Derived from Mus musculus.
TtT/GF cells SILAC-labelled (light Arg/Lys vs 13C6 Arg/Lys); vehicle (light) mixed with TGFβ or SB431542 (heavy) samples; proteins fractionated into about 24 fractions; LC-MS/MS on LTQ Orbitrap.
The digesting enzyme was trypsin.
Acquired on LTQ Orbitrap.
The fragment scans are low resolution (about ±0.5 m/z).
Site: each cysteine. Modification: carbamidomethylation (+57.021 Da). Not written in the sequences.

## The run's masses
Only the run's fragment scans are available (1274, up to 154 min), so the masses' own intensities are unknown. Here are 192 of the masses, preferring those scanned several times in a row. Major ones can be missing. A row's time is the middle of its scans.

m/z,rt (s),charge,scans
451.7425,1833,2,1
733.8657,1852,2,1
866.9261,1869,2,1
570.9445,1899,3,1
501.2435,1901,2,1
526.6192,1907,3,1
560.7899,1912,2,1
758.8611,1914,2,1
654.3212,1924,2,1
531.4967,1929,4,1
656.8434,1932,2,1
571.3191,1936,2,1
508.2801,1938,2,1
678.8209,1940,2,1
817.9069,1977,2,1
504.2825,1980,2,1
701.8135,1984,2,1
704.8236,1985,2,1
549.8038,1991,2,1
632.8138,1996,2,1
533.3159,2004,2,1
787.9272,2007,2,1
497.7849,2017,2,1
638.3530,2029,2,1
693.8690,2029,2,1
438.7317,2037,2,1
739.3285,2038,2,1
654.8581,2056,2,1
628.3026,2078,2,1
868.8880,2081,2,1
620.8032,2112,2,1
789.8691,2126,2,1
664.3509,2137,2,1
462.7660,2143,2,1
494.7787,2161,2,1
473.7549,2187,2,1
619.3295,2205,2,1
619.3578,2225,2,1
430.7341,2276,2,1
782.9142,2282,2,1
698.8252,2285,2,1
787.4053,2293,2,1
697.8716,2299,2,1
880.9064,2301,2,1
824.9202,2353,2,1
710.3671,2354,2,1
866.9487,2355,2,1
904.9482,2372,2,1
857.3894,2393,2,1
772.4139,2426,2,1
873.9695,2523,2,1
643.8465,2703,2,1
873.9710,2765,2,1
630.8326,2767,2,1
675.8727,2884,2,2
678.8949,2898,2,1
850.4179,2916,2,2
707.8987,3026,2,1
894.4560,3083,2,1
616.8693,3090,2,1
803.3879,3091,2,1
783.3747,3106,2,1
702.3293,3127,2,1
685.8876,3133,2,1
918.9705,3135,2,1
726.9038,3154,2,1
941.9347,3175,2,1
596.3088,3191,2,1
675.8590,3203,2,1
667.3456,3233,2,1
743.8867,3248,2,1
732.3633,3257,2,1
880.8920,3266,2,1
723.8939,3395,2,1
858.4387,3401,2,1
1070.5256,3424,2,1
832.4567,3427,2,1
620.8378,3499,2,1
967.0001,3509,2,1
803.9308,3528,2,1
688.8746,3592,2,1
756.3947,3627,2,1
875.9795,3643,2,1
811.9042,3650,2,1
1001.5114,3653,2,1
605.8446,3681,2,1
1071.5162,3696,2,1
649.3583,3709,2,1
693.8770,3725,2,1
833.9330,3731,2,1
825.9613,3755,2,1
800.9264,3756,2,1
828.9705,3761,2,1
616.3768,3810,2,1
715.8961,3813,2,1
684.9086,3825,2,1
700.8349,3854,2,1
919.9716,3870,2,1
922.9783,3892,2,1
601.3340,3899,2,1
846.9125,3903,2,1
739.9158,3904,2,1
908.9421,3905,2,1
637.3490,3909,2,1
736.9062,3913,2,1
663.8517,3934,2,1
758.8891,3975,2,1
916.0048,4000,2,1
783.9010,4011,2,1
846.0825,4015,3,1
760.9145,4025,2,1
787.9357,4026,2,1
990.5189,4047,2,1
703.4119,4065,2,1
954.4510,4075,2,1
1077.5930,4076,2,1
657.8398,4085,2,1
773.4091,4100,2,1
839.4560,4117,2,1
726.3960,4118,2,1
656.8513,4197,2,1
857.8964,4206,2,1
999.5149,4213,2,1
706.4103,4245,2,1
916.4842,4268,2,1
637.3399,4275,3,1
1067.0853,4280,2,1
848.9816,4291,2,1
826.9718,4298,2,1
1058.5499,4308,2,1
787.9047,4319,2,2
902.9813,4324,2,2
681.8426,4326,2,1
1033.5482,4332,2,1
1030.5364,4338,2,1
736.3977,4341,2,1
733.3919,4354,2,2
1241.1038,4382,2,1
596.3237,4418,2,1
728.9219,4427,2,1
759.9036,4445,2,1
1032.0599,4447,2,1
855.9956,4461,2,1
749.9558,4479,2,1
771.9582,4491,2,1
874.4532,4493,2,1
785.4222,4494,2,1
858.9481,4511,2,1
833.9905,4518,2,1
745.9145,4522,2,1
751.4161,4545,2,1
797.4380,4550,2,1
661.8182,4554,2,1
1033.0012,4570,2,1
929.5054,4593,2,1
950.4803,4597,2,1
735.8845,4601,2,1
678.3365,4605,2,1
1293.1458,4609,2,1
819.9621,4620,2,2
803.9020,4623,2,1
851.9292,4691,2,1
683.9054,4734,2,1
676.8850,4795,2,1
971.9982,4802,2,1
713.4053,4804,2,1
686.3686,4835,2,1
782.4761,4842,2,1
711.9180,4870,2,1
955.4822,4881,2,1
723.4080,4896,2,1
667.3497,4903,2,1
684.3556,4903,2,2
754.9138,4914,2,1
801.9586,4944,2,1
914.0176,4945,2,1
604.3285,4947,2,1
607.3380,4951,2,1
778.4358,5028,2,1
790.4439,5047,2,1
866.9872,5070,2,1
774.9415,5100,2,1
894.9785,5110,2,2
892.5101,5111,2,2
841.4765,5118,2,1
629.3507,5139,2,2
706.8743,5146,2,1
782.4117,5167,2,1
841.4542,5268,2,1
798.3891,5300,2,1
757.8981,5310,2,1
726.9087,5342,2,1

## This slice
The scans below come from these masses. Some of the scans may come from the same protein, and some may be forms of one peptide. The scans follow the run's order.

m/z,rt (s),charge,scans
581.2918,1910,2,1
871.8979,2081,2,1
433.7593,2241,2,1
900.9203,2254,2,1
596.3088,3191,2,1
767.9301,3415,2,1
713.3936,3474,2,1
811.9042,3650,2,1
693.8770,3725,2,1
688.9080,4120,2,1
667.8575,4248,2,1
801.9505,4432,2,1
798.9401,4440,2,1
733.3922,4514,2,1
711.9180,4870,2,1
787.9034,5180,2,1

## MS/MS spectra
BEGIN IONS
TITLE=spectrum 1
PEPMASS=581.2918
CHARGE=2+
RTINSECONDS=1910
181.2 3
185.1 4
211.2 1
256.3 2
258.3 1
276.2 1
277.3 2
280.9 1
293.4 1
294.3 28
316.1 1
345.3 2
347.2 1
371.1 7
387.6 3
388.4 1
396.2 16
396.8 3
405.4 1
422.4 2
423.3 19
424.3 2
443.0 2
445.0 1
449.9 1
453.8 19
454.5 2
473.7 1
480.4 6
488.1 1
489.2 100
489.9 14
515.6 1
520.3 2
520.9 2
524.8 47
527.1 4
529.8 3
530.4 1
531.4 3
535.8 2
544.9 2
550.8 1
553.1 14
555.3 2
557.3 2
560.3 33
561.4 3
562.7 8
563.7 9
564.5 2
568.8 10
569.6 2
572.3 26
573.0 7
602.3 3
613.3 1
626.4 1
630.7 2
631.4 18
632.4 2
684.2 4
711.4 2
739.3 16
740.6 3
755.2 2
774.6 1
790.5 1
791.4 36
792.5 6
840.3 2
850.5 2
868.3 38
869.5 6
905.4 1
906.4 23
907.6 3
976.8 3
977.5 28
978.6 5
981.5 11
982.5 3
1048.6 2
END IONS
Assigned peaks: 181.2 [y1], 185.1 [b2], 294.3 [y2], 371.1 [b4], 396.2 [y6^2+], 423.3 [y3], 424.3 [y3 13C], 453.8 [y7^2+], 489.2 [y8^2+], 524.8 [y9^2+], 531.4 [b5], 560.3 [y4], 561.4 [y4 13C], 572.3 [parent-H2O^2+], 602.3 [b6], 631.4 [y5], 632.4 [y5 13C], 739.3 [b7], 791.4 [y6], 792.5 [y6 13C], 840.3 [a8], 850.5 [b8-H2O], 868.3 [b8], 869.5 [b8 13C], 906.4 [y7], 907.6 [y7 13C], 977.5 [y8], 978.6 [y8 13C], 981.5 [b9], 982.5 [b9 13C]
Peptide candidates:
1) LAADCAHELR[+6.0201]: 0.99

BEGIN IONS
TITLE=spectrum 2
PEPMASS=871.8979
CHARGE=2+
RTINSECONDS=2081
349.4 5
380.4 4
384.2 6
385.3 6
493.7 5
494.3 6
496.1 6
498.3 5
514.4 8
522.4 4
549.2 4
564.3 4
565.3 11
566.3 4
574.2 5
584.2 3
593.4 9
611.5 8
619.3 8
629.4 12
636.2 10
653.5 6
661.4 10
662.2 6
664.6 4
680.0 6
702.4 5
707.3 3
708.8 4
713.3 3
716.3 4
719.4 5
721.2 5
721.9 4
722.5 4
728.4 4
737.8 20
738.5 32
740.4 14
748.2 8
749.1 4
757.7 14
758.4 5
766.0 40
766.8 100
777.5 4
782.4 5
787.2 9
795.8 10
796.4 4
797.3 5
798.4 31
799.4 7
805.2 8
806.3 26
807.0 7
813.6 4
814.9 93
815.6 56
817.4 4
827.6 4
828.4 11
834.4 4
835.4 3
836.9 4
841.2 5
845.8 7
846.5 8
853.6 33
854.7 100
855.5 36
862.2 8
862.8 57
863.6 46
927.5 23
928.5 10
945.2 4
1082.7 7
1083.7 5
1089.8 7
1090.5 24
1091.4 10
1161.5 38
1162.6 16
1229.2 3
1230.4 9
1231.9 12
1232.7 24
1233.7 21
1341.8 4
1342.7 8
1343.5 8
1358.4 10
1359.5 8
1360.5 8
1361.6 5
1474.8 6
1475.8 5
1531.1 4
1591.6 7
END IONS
Assigned peaks: 385.3 [y3], 494.3 [b5-NH3], 514.4 [y4], 564.3 [b6-H2O], 565.3 [b6-NH3], 566.3 [b6-NH3 13C], 636.2 [b7-NH3], 661.4 [y5], 737.8 [y12^2+], 766.8 [y13^2+], 795.8 [b14^2+], 798.4 [y6], 814.9 [y14^2+], 862.8 [parent-H2O^2+], 927.5 [y7], 928.5 [y7 13C], 1090.5 [y8], 1091.4 [y8 13C], 1161.5 [y9], 1162.6 [y9 13C], 1232.7 [y10], 1233.7 [y10 13C], 1342.7 [y11-H2O], 1360.5 [y11], 1361.6 [y11 13C], 1474.8 [y12], 1475.8 [y12 13C]
Peptide candidates:
1) NPGNQAAYEHFETMK[+6.0201]: 0.99

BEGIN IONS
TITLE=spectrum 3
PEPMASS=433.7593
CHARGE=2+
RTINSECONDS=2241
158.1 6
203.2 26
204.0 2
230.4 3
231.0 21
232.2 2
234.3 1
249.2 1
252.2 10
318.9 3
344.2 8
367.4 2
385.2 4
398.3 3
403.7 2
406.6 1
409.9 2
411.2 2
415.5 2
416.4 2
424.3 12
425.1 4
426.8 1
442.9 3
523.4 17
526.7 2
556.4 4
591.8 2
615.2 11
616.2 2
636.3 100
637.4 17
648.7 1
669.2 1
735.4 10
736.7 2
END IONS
Assigned peaks: 203.2 [a2], 231.0 [b2], 252.2 [y2], 318.9 [y6^2+], 344.2 [b3], 424.3 [y4], 523.4 [y5], 615.2 [b6], 616.2 [b6 13C], 636.3 [y6], 637.4 [y6 13C], 735.4 [y7]
Peptide candidates:
1) MVLVGDVK[+6.0201]: 0.99

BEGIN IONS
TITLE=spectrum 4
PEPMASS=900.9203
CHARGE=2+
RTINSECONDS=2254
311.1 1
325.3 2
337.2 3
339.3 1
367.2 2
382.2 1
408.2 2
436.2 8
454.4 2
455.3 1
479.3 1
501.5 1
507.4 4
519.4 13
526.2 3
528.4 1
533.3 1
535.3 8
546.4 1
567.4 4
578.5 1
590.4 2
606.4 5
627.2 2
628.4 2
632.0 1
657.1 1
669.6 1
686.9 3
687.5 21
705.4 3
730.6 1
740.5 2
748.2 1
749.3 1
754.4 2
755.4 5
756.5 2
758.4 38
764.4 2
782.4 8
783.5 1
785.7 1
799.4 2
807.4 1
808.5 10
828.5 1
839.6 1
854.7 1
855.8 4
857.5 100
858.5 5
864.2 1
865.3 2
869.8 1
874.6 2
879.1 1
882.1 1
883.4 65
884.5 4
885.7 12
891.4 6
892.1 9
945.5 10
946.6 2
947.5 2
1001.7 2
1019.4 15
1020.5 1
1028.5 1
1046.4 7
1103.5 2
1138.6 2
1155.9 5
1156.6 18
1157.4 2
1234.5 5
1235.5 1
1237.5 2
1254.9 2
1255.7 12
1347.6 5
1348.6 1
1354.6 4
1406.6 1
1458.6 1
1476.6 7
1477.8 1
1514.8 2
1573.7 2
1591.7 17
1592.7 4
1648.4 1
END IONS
Assigned peaks: 325.3 [y3], 436.2 [y4-H2O], 567.4 [y5], 755.4 [y7], 756.5 [y7 13C], 782.4 [b7], 783.5 [b7 13C], 799.4 [y14-H2O^2+], 808.5 [y14^2+], 892.1 [parent-H2O^2+], 945.5 [b8], 946.6 [b8 13C], 1019.4 [y9], 1020.5 [y9 13C], 1046.4 [b9], 1103.5 [b10], 1138.6 [y10-H2O], 1156.6 [y10], 1157.4 [y10 13C], 1234.5 [b11], 1235.5 [b11 13C], 1237.5 [y11-H2O], 1255.7 [y11], 1347.6 [b12], 1348.6 [b12 13C], 1354.6 [y12], 1476.6 [b13], 1477.8 [b13 13C], 1591.7 [b14], 1592.7 [b14 13C]
Peptide candidates:
1) GQTCVVHYTGMLEDGK[+6.0201]: 0.99

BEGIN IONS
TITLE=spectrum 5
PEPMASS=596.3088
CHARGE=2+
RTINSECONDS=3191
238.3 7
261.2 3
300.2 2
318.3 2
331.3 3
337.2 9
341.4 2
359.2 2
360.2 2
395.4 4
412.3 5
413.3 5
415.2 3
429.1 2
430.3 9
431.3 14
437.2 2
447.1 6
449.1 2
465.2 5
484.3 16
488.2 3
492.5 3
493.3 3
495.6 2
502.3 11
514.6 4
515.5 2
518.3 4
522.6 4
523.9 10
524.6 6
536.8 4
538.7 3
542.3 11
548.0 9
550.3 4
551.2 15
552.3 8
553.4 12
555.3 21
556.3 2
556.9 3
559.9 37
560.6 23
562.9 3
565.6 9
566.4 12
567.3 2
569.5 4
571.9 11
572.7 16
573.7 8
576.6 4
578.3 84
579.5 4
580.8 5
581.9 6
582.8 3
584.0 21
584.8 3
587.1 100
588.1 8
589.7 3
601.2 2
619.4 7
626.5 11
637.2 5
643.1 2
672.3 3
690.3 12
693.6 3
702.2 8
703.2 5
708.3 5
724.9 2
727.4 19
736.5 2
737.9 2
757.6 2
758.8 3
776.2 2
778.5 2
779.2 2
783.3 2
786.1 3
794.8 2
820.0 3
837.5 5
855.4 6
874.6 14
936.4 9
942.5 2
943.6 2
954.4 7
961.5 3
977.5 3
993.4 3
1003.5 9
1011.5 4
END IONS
Assigned peaks: 238.3 [y2], 300.2 [b3-H2O], 337.2 [y3], 447.1 [b4-H2O], 465.2 [b4], 484.3 [y4], 502.3 [y9^2+], 555.3 [y5], 556.3 [y5 13C], 587.1 [parent-H2O^2+], 619.4 [b6-H2O], 626.5 [y6], 637.2 [b6], 690.3 [b7-H2O], 708.3 [b7], 727.4 [y7], 855.4 [b8], 874.6 [y8], 936.4 [b9-H2O], 954.4 [b9], 1003.5 [y9], 1011.5 [b10]
Peptide candidates:
1) TSEFTAAFVGR[+6.0201]: 0.99

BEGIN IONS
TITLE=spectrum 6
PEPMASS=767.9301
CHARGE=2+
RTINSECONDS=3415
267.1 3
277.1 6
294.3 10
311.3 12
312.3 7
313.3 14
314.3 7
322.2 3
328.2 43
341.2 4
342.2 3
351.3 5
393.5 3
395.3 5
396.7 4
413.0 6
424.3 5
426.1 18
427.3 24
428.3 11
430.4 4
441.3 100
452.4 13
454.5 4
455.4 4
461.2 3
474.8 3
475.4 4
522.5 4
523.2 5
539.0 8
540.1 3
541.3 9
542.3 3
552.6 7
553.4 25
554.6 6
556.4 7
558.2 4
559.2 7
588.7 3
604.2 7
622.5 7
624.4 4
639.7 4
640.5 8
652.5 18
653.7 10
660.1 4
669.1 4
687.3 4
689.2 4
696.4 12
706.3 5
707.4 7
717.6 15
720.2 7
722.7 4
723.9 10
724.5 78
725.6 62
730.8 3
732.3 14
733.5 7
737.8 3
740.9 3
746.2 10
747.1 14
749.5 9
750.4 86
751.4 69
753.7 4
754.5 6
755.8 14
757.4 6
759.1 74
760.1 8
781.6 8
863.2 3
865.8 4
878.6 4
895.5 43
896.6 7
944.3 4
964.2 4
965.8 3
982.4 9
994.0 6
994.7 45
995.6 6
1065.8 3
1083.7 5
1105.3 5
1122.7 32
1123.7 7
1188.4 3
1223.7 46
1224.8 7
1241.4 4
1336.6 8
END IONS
Assigned peaks: 294.3 [y2], 452.4 [y4], 523.2 [b5-H2O], 541.3 [b5], 542.3 [b5 13C], 553.4 [y5], 622.5 [b6-H2O], 640.5 [b6], 652.5 [y6], 653.7 [y6 13C], 717.6 [y13^2+], 754.5 [b7], 759.1 [parent-H2O^2+], 781.6 [y7], 895.5 [y8], 896.6 [y8 13C], 994.7 [y9], 995.6 [y9 13C], 1083.7 [b10], 1122.7 [y10], 1223.7 [y11]
Peptide candidates:
1) TPITQVNEVTGTLR[+6.0201]: 0.99

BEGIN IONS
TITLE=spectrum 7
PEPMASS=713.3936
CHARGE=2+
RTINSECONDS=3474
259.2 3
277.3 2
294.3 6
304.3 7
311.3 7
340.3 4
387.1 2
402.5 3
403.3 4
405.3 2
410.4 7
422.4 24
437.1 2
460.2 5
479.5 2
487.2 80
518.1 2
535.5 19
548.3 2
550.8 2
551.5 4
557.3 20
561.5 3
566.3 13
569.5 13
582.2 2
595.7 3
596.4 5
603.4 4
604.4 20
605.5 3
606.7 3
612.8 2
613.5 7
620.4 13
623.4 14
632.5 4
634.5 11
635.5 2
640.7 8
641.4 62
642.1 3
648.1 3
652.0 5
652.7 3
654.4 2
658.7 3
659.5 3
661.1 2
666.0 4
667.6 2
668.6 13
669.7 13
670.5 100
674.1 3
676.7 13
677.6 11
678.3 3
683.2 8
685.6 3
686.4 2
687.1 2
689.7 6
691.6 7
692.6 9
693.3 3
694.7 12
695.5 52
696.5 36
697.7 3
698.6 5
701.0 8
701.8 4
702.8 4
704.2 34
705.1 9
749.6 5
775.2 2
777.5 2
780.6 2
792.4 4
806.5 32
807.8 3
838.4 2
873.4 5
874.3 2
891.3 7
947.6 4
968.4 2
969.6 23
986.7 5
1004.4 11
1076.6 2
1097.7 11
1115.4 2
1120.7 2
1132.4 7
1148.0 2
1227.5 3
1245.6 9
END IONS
Assigned peaks: 277.3 [y2-NH3], 294.3 [y2], 311.3 [b3-H2O], 405.3 [y3-NH3], 422.4 [y3], 535.5 [y4], 603.4 [b5-NH3], 604.4 [y10-H2O^2+], 620.4 [b5], 634.5 [y5], 635.5 [y5 13C], 659.5 [b6-H2O], 704.2 [parent-H2O^2+], 749.6 [y6], 792.4 [b7], 806.5 [y7], 969.6 [y8], 1004.4 [b9], 1097.7 [y9]
Peptide candidates:
1) LSQQYGDVLQIR[+6.0201]: 0.99

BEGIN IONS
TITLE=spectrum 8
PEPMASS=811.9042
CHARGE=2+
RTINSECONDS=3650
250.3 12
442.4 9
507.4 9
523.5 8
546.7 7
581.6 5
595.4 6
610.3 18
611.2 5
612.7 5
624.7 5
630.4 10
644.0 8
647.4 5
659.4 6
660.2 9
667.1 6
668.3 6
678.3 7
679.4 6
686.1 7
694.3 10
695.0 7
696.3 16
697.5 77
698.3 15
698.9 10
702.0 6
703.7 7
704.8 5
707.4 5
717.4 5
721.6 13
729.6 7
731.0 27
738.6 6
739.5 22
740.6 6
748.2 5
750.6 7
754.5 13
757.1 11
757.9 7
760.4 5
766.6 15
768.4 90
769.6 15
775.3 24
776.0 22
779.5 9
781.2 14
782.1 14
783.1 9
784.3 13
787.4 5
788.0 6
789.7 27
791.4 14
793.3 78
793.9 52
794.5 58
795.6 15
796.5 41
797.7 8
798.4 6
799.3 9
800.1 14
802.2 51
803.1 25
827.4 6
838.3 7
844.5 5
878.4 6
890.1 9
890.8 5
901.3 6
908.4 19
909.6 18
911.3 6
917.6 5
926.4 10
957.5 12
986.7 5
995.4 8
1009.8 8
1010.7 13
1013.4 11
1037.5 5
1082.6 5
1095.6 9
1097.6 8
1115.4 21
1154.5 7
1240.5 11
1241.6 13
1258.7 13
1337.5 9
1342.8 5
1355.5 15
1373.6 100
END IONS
Assigned peaks: 250.3 [y2], 523.5 [y5], 595.4 [b6-H2O], 610.3 [y6], 611.2 [y6 13C], 695.0 [y14^2+], 696.3 [b7-H2O], 697.5 [y7], 698.3 [y7 13C], 738.6 [y15^2+], 779.5 [y8-NH3], 796.5 [y8], 827.4 [b8], 909.6 [y9], 926.4 [b9], 1010.7 [y10], 1013.4 [b10], 1082.6 [b11-H2O], 1097.6 [y11], 1241.6 [y13], 1258.7 [b13], 1373.6 [b14]
Peptide candidates:
1) FSFSGSTLVSSSADPK[+6.0201]: 0.99

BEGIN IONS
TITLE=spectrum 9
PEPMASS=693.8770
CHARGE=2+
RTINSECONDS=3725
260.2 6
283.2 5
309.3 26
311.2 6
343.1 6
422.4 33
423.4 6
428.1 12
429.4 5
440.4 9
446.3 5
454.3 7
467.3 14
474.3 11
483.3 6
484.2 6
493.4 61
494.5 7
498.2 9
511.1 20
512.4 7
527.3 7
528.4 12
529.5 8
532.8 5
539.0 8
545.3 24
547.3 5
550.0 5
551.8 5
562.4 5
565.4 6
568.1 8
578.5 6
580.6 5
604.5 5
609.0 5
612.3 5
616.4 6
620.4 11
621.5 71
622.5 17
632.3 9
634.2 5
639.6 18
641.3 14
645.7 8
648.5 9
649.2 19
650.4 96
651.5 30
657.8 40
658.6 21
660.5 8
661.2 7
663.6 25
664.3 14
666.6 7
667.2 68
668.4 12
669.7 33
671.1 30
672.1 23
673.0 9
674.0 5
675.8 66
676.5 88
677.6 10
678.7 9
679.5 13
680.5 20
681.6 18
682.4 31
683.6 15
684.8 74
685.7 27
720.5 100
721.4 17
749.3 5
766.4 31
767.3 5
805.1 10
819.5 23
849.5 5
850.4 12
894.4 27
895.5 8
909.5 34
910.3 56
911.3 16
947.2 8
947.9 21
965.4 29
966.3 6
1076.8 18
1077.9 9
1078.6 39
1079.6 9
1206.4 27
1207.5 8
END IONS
Assigned peaks: 283.2 [a2], 309.3 [y2], 422.4 [y3], 423.4 [y3 13C], 440.4 [b3], 474.3 [y8^2+], 493.4 [y4], 494.5 [y4 13C], 539.0 [y9^2+], 568.1 [b4], 620.4 [y10^2+], 621.5 [y5], 622.5 [y5 13C], 649.2 [b5-H2O], 667.2 [b5], 668.4 [b5 13C], 684.8 [parent-H2O^2+], 720.5 [y6], 721.4 [y6 13C], 749.3 [b6-NH3], 766.4 [b6], 767.3 [b6 13C], 819.5 [y7], 894.4 [b7], 895.5 [b7 13C], 965.4 [b8], 966.3 [b8 13C], 1076.8 [y9], 1077.9 [y9 13C], 1078.6 [b9], 1079.6 [b9 13C]
Peptide candidates:
1) FYEQVVQAIQR[+6.0201]: 0.99

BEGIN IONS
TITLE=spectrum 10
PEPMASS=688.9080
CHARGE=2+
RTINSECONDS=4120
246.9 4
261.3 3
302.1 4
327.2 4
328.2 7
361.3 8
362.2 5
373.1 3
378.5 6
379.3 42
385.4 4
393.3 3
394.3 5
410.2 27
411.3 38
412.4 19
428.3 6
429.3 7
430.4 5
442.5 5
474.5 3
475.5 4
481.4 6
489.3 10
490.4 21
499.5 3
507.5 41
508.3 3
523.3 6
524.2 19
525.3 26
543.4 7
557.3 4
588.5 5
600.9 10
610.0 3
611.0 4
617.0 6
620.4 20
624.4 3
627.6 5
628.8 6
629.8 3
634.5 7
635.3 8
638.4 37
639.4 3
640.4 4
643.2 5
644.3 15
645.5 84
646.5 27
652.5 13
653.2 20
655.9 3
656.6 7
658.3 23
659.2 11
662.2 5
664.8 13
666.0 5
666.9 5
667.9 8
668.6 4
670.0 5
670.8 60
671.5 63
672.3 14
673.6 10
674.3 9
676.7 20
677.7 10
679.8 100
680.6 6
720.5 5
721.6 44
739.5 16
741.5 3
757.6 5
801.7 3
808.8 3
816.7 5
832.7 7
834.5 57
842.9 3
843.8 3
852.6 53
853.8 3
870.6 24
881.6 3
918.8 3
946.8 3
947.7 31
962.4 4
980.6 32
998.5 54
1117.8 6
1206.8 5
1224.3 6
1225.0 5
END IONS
Assigned peaks: 361.3 [y3-H2O or y6^2+], 379.3 [y3], 489.3 [y4-H2O], 490.4 [y4-NH3], 507.5 [y4], 508.3 [y4 13C], 525.3 [b6-H2O], 543.4 [b6], 600.9 [y11-H2O^2+], 620.4 [y5], 638.4 [y12^2+ or b7-H2O], 656.6 [b7], 679.8 [parent-H2O^2+], 721.6 [y6], 739.5 [b8-H2O], 757.6 [b8], 834.5 [y7], 852.6 [b9-H2O], 870.6 [b9], 947.7 [y8], 980.6 [b10-H2O], 998.5 [b10], 1117.8 [y10], 1206.8 [b12-H2O]
Peptide candidates:
1) TGTGLLLTLQPEK[+6.0201]: 0.99

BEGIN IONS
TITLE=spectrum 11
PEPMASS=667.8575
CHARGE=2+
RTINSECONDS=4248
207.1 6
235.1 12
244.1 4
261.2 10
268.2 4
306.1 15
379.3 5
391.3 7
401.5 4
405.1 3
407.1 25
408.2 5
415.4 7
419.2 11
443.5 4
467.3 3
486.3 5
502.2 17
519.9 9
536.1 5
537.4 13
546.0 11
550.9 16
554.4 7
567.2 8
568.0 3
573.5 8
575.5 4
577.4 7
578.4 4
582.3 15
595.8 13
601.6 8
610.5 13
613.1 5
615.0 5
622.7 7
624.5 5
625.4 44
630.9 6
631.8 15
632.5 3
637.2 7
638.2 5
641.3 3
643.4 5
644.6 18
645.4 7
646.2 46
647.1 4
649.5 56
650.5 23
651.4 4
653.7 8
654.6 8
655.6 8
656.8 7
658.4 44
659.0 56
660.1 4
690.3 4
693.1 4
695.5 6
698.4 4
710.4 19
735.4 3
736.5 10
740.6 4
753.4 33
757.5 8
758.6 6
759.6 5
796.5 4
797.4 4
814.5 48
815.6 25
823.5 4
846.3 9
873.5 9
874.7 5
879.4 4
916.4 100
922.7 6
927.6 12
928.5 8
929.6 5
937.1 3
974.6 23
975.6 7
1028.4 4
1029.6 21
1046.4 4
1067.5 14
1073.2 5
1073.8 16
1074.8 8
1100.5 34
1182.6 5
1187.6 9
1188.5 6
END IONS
Assigned peaks: 207.1 [a2], 235.1 [b2], 268.2 [y2], 306.1 [b3], 391.3 [a4], 419.2 [b4], 550.9 [y9^2+], 582.3 [b5], 625.4 [y5], 659.0 [parent-H2O^2+], 710.4 [b6], 735.4 [y6-H2O], 753.4 [y6], 916.4 [y7], 1029.6 [y8], 1067.5 [b9], 1100.5 [y9], 1182.6 [b10]
Peptide candidates:
1) YAALYQPLFDK[+6.0201]: 0.99

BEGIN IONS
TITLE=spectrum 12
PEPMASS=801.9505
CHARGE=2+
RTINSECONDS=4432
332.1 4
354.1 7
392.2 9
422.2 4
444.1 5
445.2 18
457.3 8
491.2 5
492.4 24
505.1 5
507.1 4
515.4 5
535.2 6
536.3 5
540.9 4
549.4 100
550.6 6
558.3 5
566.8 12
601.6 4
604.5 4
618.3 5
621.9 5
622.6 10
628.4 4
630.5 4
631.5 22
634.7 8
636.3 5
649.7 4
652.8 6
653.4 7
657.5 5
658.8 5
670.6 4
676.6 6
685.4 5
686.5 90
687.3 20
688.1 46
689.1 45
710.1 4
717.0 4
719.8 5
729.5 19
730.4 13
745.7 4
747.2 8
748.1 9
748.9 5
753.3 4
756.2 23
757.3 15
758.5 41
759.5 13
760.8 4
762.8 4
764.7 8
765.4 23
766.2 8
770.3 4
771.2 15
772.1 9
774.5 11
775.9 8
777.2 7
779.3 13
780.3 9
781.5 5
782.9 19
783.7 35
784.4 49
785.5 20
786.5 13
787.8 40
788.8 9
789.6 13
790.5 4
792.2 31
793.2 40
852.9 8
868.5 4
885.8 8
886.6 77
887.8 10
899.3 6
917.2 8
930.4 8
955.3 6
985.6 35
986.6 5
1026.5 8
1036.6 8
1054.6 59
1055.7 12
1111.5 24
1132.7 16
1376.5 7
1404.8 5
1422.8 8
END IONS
Assigned peaks: 492.4 [y4], 549.4 [y5], 550.6 [y5 13C], 618.3 [b5], 622.6 [y11-H2O^2+], 631.5 [y11^2+], 686.5 [y6], 793.2 [parent-H2O^2+], 886.6 [y8], 887.8 [y8 13C], 985.6 [y9], 986.6 [y9 13C], 1036.6 [b9-H2O], 1054.6 [b9], 1055.7 [b9 13C], 1111.5 [b10], 1132.7 [y10], 1404.8 [b13-H2O], 1422.8 [b13]
Peptide candidates:
1) LLDEFVSLHGPTLR[+6.0201]: 0.99

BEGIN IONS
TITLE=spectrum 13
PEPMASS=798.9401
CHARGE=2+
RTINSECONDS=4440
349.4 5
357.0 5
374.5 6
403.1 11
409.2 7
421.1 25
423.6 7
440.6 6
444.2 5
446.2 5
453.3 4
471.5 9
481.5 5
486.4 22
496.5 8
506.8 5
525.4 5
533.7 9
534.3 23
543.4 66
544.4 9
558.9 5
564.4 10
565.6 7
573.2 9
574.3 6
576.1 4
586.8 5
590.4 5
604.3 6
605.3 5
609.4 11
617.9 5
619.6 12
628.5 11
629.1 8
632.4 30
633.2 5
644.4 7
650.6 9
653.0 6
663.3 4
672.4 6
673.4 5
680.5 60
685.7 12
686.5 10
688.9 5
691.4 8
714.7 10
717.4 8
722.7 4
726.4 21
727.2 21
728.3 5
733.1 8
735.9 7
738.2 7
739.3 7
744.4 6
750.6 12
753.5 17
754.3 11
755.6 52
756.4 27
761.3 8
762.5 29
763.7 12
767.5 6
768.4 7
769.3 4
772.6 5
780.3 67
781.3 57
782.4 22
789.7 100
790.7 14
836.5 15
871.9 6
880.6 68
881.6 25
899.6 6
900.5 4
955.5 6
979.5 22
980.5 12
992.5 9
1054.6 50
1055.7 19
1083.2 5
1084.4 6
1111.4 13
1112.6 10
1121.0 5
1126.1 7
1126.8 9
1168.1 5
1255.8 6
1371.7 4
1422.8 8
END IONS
Compared with scan 12, the neutral mass is about 6.02 Da lighter. The peaks in common include that scan's b9 and b13. Shifted by that mass: that scan's y4 to 486.4, y5 to 543.4, y6 to 680.5, y8 to 880.6, y9 to 979.5.
Assigned peaks: 453.3 [b4-H2O], 486.4 [y4], 525.4 [y5-H2O], 543.4 [y5], 544.4 [y5 13C], 590.4 [a5], 628.5 [y11^2+], 680.5 [y6], 717.4 [b6], 789.7 [parent-H2O^2+], 880.6 [y8], 881.6 [y8 13C], 899.6 [b8-H2O], 979.5 [y9], 980.5 [y9 13C], 1054.6 [b9], 1055.7 [b9 13C], 1126.8 [y10], 1255.8 [y11], 1422.8 [b13]
Peptide candidates:
1) LLDEFVSLHGPTLR: 0.99

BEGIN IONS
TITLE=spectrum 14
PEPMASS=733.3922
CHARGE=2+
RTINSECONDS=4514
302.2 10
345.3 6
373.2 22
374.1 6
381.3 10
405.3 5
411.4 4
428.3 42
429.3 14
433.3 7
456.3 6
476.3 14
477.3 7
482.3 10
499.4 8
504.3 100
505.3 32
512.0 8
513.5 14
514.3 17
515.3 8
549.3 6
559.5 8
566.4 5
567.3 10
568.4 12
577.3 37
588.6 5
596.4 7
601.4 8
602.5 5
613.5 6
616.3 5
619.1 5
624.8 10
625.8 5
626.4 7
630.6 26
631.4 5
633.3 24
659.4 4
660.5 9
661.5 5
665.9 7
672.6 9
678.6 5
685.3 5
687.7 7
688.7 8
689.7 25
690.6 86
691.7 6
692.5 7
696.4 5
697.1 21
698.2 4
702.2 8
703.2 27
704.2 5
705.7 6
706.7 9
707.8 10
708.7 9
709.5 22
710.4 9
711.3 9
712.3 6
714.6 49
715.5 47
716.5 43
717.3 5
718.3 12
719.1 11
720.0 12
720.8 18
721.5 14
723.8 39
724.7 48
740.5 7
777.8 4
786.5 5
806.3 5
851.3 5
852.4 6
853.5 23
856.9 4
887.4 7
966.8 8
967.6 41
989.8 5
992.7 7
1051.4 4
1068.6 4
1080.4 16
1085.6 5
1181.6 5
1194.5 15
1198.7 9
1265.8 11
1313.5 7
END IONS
Assigned peaks: 381.3 [y3], 482.3 [b5-NH3], 499.4 [b5], 512.0 [y4], 596.4 [b6-NH3], 613.5 [b6], 626.4 [y5], 633.3 [y11^2+], 709.5 [b7-NH3], 710.4 [b7-NH3 13C], 724.7 [parent-H2O^2+], 740.5 [y6], 853.5 [y7], 967.6 [y8], 1080.4 [y9], 1085.6 [b10], 1181.6 [b11-NH3], 1194.5 [y10], 1198.7 [b11], 1265.8 [y11], 1313.5 [b12]
Peptide candidates:
1) SLANLNLNNMLDK[+6.0201]: 0.99

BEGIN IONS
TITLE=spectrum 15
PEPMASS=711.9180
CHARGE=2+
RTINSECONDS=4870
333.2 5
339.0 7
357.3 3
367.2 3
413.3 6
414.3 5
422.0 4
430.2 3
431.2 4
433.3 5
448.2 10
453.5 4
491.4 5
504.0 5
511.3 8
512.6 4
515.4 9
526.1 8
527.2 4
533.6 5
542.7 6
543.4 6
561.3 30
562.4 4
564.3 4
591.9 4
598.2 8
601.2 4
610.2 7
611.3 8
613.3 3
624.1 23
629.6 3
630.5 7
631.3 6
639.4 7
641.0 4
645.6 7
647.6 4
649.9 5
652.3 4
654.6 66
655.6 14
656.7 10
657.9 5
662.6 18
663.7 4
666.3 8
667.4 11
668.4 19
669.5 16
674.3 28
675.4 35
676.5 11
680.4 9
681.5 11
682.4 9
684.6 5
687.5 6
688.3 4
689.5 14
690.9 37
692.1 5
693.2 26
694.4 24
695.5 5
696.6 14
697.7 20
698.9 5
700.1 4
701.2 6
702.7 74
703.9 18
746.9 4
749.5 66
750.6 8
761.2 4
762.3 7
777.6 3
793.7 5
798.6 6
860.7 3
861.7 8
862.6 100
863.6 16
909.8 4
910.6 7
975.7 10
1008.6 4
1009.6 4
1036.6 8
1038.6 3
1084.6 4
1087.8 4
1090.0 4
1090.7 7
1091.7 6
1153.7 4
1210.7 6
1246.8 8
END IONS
Assigned peaks: 333.2 [b3], 430.2 [b4-H2O], 431.2 [b4-NH3], 448.2 [b4], 561.3 [b5], 562.4 [b5 13C], 662.6 [y6], 663.7 [y6 13C], 674.3 [b6], 702.7 [parent-H2O^2+], 749.5 [y7], 750.6 [y7 13C], 862.6 [y8], 863.6 [y8 13C], 975.7 [y9], 1084.6 [b10], 1090.7 [y10], 1091.7 [y10 13C], 1153.7 [b11-H2O]
Peptide candidates:
1) FGQDIISPLLSVK[+6.0201]: 0.99

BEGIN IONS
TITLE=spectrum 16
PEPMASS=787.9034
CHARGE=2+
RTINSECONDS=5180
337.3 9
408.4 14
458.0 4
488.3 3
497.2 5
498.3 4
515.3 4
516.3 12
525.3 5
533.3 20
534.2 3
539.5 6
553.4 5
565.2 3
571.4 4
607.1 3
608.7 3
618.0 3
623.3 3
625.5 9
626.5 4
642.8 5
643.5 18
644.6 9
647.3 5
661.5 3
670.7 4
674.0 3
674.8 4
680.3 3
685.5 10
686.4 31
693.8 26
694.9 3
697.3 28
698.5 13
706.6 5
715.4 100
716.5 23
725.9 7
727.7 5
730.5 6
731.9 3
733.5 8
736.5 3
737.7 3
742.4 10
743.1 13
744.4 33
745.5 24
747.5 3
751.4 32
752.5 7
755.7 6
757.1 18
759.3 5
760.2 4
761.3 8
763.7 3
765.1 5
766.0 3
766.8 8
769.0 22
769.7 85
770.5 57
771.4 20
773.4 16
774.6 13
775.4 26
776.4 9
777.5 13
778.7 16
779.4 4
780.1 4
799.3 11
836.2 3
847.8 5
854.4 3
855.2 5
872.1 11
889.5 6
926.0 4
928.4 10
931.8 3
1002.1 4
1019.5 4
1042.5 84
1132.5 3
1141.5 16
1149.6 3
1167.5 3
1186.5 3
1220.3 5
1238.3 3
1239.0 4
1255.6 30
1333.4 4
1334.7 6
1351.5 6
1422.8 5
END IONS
Assigned peaks: 337.3 [y3], 408.4 [y4], 515.3 [b5-H2O], 516.3 [b5-NH3], 533.3 [b5], 534.2 [b5 13C], 647.3 [b6], 686.4 [y6], 693.8 [y12^2+], 759.3 [b7-NH3], 778.7 [parent-H2O^2+], 799.3 [y7], 889.5 [b8], 928.4 [y8], 1019.5 [b9-NH3], 1042.5 [y9], 1141.5 [y10], 1149.6 [b10-H2O], 1167.5 [b10], 1255.6 [y11], 1334.7 [b12-NH3], 1351.5 [b12], 1422.8 [b13]
Peptide candidates:
1) TSMNVNEIFMAIAK[+6.0201]: 0.99

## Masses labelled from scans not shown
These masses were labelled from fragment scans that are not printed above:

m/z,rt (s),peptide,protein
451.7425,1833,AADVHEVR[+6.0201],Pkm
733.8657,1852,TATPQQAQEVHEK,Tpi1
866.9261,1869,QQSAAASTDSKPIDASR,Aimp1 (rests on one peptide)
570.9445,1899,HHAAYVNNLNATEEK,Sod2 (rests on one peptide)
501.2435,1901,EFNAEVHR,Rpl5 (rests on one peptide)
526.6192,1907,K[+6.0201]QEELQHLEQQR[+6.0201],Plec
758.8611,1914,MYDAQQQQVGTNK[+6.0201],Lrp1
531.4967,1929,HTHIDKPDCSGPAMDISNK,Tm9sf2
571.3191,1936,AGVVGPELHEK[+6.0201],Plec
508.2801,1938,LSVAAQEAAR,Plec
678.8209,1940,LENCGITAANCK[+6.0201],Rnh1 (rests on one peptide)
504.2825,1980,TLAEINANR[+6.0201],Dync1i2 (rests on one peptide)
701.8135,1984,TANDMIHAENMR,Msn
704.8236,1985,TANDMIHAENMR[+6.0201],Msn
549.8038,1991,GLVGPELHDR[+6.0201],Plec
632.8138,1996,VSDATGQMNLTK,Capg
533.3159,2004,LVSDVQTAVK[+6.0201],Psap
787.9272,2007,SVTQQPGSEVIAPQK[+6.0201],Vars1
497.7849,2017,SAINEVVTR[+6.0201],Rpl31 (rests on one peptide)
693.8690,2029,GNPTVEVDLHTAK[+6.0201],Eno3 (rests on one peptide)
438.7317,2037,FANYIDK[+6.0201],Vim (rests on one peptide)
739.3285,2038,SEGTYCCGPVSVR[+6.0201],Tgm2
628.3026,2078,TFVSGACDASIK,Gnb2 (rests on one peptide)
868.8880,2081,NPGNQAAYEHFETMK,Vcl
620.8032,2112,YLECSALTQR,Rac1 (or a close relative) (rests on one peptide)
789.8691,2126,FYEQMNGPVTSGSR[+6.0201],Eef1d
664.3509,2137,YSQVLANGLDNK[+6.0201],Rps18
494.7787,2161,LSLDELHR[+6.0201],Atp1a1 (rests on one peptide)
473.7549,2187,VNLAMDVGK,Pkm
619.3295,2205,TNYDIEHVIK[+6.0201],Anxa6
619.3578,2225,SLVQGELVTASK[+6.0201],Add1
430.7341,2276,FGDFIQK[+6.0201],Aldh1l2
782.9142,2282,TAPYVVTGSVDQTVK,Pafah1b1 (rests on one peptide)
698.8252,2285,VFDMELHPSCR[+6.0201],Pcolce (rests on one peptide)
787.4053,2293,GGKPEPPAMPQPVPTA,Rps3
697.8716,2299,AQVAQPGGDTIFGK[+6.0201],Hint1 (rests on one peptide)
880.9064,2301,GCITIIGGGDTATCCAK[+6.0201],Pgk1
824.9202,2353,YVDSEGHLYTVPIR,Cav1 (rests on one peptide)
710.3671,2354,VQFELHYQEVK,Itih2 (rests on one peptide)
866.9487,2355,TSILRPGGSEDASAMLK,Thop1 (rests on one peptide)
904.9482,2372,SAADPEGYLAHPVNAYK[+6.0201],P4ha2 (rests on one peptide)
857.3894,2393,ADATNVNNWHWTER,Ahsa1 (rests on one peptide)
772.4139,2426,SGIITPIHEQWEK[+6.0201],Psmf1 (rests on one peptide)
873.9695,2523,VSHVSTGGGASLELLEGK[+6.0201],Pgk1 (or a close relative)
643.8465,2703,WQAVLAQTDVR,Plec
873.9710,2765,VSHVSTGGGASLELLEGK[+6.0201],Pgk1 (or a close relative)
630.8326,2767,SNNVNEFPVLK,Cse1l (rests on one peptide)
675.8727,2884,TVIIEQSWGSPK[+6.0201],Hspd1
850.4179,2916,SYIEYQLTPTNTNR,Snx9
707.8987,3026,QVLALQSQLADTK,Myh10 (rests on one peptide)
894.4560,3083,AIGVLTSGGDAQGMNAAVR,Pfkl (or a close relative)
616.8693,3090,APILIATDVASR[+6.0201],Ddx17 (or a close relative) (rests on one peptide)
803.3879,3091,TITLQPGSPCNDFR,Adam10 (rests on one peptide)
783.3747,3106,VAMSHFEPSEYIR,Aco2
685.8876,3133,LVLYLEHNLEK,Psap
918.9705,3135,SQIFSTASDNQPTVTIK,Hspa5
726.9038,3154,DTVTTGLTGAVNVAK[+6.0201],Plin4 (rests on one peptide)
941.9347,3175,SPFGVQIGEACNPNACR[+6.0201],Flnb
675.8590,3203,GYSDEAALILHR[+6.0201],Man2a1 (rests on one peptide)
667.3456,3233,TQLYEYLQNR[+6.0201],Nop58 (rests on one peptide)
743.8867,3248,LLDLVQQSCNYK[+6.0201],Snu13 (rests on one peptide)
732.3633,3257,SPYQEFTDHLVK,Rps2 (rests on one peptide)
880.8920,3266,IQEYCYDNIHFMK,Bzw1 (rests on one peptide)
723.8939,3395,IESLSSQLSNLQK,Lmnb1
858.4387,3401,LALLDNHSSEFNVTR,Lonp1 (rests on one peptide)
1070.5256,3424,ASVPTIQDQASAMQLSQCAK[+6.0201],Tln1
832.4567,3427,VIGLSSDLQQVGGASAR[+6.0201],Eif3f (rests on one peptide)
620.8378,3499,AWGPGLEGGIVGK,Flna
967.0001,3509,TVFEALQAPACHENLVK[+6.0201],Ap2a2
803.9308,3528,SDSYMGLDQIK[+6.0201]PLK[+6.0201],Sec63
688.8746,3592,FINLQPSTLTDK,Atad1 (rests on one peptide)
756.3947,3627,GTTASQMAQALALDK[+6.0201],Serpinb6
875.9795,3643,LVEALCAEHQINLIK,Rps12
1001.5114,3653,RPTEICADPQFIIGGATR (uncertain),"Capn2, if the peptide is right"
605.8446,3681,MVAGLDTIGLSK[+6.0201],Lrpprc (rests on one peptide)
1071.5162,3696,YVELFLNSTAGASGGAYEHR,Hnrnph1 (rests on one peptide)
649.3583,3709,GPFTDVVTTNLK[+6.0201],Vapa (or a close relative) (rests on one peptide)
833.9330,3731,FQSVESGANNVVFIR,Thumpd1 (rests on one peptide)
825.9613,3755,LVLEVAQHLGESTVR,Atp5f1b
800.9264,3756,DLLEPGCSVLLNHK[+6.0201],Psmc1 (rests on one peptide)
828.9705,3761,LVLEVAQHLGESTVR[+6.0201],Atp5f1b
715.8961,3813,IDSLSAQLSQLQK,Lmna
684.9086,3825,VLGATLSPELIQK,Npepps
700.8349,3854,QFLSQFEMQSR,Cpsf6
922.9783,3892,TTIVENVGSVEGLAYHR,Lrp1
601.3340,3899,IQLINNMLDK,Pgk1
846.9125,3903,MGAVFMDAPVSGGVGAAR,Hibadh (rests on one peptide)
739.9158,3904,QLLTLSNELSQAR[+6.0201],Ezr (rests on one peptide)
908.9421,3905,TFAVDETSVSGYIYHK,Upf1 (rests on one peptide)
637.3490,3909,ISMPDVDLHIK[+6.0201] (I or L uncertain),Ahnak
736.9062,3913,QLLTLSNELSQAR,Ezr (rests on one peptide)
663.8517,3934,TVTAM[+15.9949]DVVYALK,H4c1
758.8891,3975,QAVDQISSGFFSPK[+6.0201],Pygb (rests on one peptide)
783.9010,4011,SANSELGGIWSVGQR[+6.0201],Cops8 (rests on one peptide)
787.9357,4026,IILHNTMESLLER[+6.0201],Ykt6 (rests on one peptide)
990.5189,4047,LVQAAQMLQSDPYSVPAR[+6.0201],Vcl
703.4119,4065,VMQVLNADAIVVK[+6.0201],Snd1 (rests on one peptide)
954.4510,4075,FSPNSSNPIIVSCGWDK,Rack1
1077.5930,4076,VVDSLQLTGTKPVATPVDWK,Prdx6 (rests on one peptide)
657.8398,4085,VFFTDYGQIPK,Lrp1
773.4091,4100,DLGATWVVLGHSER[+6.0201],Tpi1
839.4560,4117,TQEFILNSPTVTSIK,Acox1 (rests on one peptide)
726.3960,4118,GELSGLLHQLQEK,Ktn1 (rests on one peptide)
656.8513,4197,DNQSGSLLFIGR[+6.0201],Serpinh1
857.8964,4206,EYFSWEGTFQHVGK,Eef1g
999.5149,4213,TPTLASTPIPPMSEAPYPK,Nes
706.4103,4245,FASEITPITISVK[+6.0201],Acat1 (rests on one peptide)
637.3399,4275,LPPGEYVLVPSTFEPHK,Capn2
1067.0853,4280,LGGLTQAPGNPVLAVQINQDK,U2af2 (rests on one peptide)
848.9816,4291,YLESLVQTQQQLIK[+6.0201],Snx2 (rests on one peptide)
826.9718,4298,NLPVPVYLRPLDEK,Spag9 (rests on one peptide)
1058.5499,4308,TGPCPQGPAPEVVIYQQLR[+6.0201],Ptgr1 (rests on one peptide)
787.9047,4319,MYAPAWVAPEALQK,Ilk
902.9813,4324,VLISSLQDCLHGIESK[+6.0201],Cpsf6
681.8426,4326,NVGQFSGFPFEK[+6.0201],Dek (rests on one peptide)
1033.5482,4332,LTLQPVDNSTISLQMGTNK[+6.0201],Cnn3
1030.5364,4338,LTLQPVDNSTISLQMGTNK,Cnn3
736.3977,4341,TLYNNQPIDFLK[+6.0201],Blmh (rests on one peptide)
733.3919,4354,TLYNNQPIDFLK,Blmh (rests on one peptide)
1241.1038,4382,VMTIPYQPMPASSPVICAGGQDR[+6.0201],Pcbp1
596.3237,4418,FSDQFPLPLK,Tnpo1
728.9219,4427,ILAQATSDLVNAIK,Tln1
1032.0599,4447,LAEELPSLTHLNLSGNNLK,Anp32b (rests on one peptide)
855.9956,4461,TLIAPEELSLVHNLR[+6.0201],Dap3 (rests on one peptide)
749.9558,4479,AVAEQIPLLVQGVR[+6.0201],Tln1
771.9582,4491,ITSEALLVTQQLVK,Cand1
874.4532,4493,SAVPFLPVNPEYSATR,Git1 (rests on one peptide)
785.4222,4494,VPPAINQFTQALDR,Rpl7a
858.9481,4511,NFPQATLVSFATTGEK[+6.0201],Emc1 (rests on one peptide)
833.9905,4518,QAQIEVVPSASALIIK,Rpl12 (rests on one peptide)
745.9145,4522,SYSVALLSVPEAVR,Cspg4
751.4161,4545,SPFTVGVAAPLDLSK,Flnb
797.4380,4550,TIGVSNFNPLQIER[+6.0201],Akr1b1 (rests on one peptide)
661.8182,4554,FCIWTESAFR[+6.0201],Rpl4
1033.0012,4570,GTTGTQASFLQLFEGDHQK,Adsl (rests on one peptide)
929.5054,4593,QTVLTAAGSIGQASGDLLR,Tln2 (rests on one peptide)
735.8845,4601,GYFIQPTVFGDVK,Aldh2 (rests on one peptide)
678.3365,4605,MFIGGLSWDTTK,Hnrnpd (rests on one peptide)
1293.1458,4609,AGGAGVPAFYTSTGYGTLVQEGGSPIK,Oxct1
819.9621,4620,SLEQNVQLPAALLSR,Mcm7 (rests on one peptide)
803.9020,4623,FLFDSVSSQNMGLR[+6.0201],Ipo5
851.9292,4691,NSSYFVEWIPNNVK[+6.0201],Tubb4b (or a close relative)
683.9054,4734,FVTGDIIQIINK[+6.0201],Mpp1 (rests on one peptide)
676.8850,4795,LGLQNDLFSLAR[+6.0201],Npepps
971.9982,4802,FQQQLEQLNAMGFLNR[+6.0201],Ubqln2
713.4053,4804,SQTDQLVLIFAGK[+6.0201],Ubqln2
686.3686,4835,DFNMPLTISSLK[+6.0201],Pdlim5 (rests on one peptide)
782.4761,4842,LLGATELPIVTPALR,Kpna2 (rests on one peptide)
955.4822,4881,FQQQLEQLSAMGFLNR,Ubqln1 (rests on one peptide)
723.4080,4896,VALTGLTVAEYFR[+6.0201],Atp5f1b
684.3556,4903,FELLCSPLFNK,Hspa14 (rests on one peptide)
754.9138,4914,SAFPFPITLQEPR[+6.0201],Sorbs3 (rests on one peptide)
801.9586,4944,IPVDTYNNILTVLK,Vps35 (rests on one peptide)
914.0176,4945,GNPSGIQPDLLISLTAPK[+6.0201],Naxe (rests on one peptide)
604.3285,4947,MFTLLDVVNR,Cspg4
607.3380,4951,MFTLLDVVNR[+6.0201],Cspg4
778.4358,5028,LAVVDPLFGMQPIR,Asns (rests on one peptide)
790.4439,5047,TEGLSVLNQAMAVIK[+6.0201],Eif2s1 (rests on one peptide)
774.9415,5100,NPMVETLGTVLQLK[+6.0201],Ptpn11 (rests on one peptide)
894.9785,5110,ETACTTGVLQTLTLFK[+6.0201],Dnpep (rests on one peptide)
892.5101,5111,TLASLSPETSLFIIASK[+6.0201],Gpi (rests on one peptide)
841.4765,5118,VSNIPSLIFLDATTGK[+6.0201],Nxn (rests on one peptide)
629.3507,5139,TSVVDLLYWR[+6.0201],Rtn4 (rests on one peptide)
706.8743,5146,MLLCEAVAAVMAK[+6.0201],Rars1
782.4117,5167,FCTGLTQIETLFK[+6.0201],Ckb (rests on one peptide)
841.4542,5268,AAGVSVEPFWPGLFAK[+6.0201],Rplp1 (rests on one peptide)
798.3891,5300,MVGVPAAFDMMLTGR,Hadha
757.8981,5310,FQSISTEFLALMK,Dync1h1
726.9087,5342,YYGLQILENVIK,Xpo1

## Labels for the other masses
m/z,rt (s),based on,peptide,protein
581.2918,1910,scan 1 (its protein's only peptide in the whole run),LAADCAHELR[+6.0201],Dhrs1 (rests on one peptide)
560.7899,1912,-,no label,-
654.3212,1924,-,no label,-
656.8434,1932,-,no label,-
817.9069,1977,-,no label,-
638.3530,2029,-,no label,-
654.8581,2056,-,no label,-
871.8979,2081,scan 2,NPGNQAAYEHFETMK[+6.0201],Vcl
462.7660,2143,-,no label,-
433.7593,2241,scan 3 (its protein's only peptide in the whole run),MVLVGDVK[+6.0201],Prps1 (or a close relative) (rests on one peptide)
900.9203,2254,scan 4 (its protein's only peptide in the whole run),GQTCVVHYTGMLEDGK[+6.0201],Fkbp1a (rests on one peptide)
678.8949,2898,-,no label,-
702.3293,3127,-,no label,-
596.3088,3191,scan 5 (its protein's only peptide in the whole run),TSEFTAAFVGR[+6.0201],Ipo9 (rests on one peptide)
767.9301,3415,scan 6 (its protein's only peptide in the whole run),TPITQVNEVTGTLR[+6.0201],Mrpl49 (rests on one peptide)
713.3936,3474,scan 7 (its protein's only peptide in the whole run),LSQQYGDVLQIR[+6.0201],Cyp1a2 (or a close relative) (rests on one peptide)
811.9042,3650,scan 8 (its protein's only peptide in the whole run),FSFSGSTLVSSSADPK[+6.0201],Ganab (rests on one peptide)
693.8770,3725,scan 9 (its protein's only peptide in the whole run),FYEQVVQAIQR[+6.0201],Pelo (rests on one peptide)
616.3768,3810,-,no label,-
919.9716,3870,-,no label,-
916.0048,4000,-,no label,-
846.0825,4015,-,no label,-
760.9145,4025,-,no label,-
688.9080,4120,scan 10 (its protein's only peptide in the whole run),TGTGLLLTLQPEK[+6.0201],Gba1 (rests on one peptide)
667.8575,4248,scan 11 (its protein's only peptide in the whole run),YAALYQPLFDK[+6.0201],Nap1l4 (rests on one peptide)
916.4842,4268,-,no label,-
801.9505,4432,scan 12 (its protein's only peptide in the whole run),LLDEFVSLHGPTLR[+6.0201],Ttll12 (rests on one peptide)
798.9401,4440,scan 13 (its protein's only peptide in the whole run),LLDEFVSLHGPTLR,Ttll12 (rests on one peptide)
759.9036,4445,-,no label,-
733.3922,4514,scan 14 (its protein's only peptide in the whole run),SLANLNLNNMLDK[+6.0201],Zfp36l2 (rests on one peptide)
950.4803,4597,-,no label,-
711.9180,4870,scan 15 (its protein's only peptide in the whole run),FGQDIISPLLSVK[+6.0201],Scfd1 (rests on one peptide)
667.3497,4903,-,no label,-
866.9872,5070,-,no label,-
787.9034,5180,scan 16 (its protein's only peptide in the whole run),TSMNVNEIFMAIAK[+6.0201],Rab5a (rests on one peptide)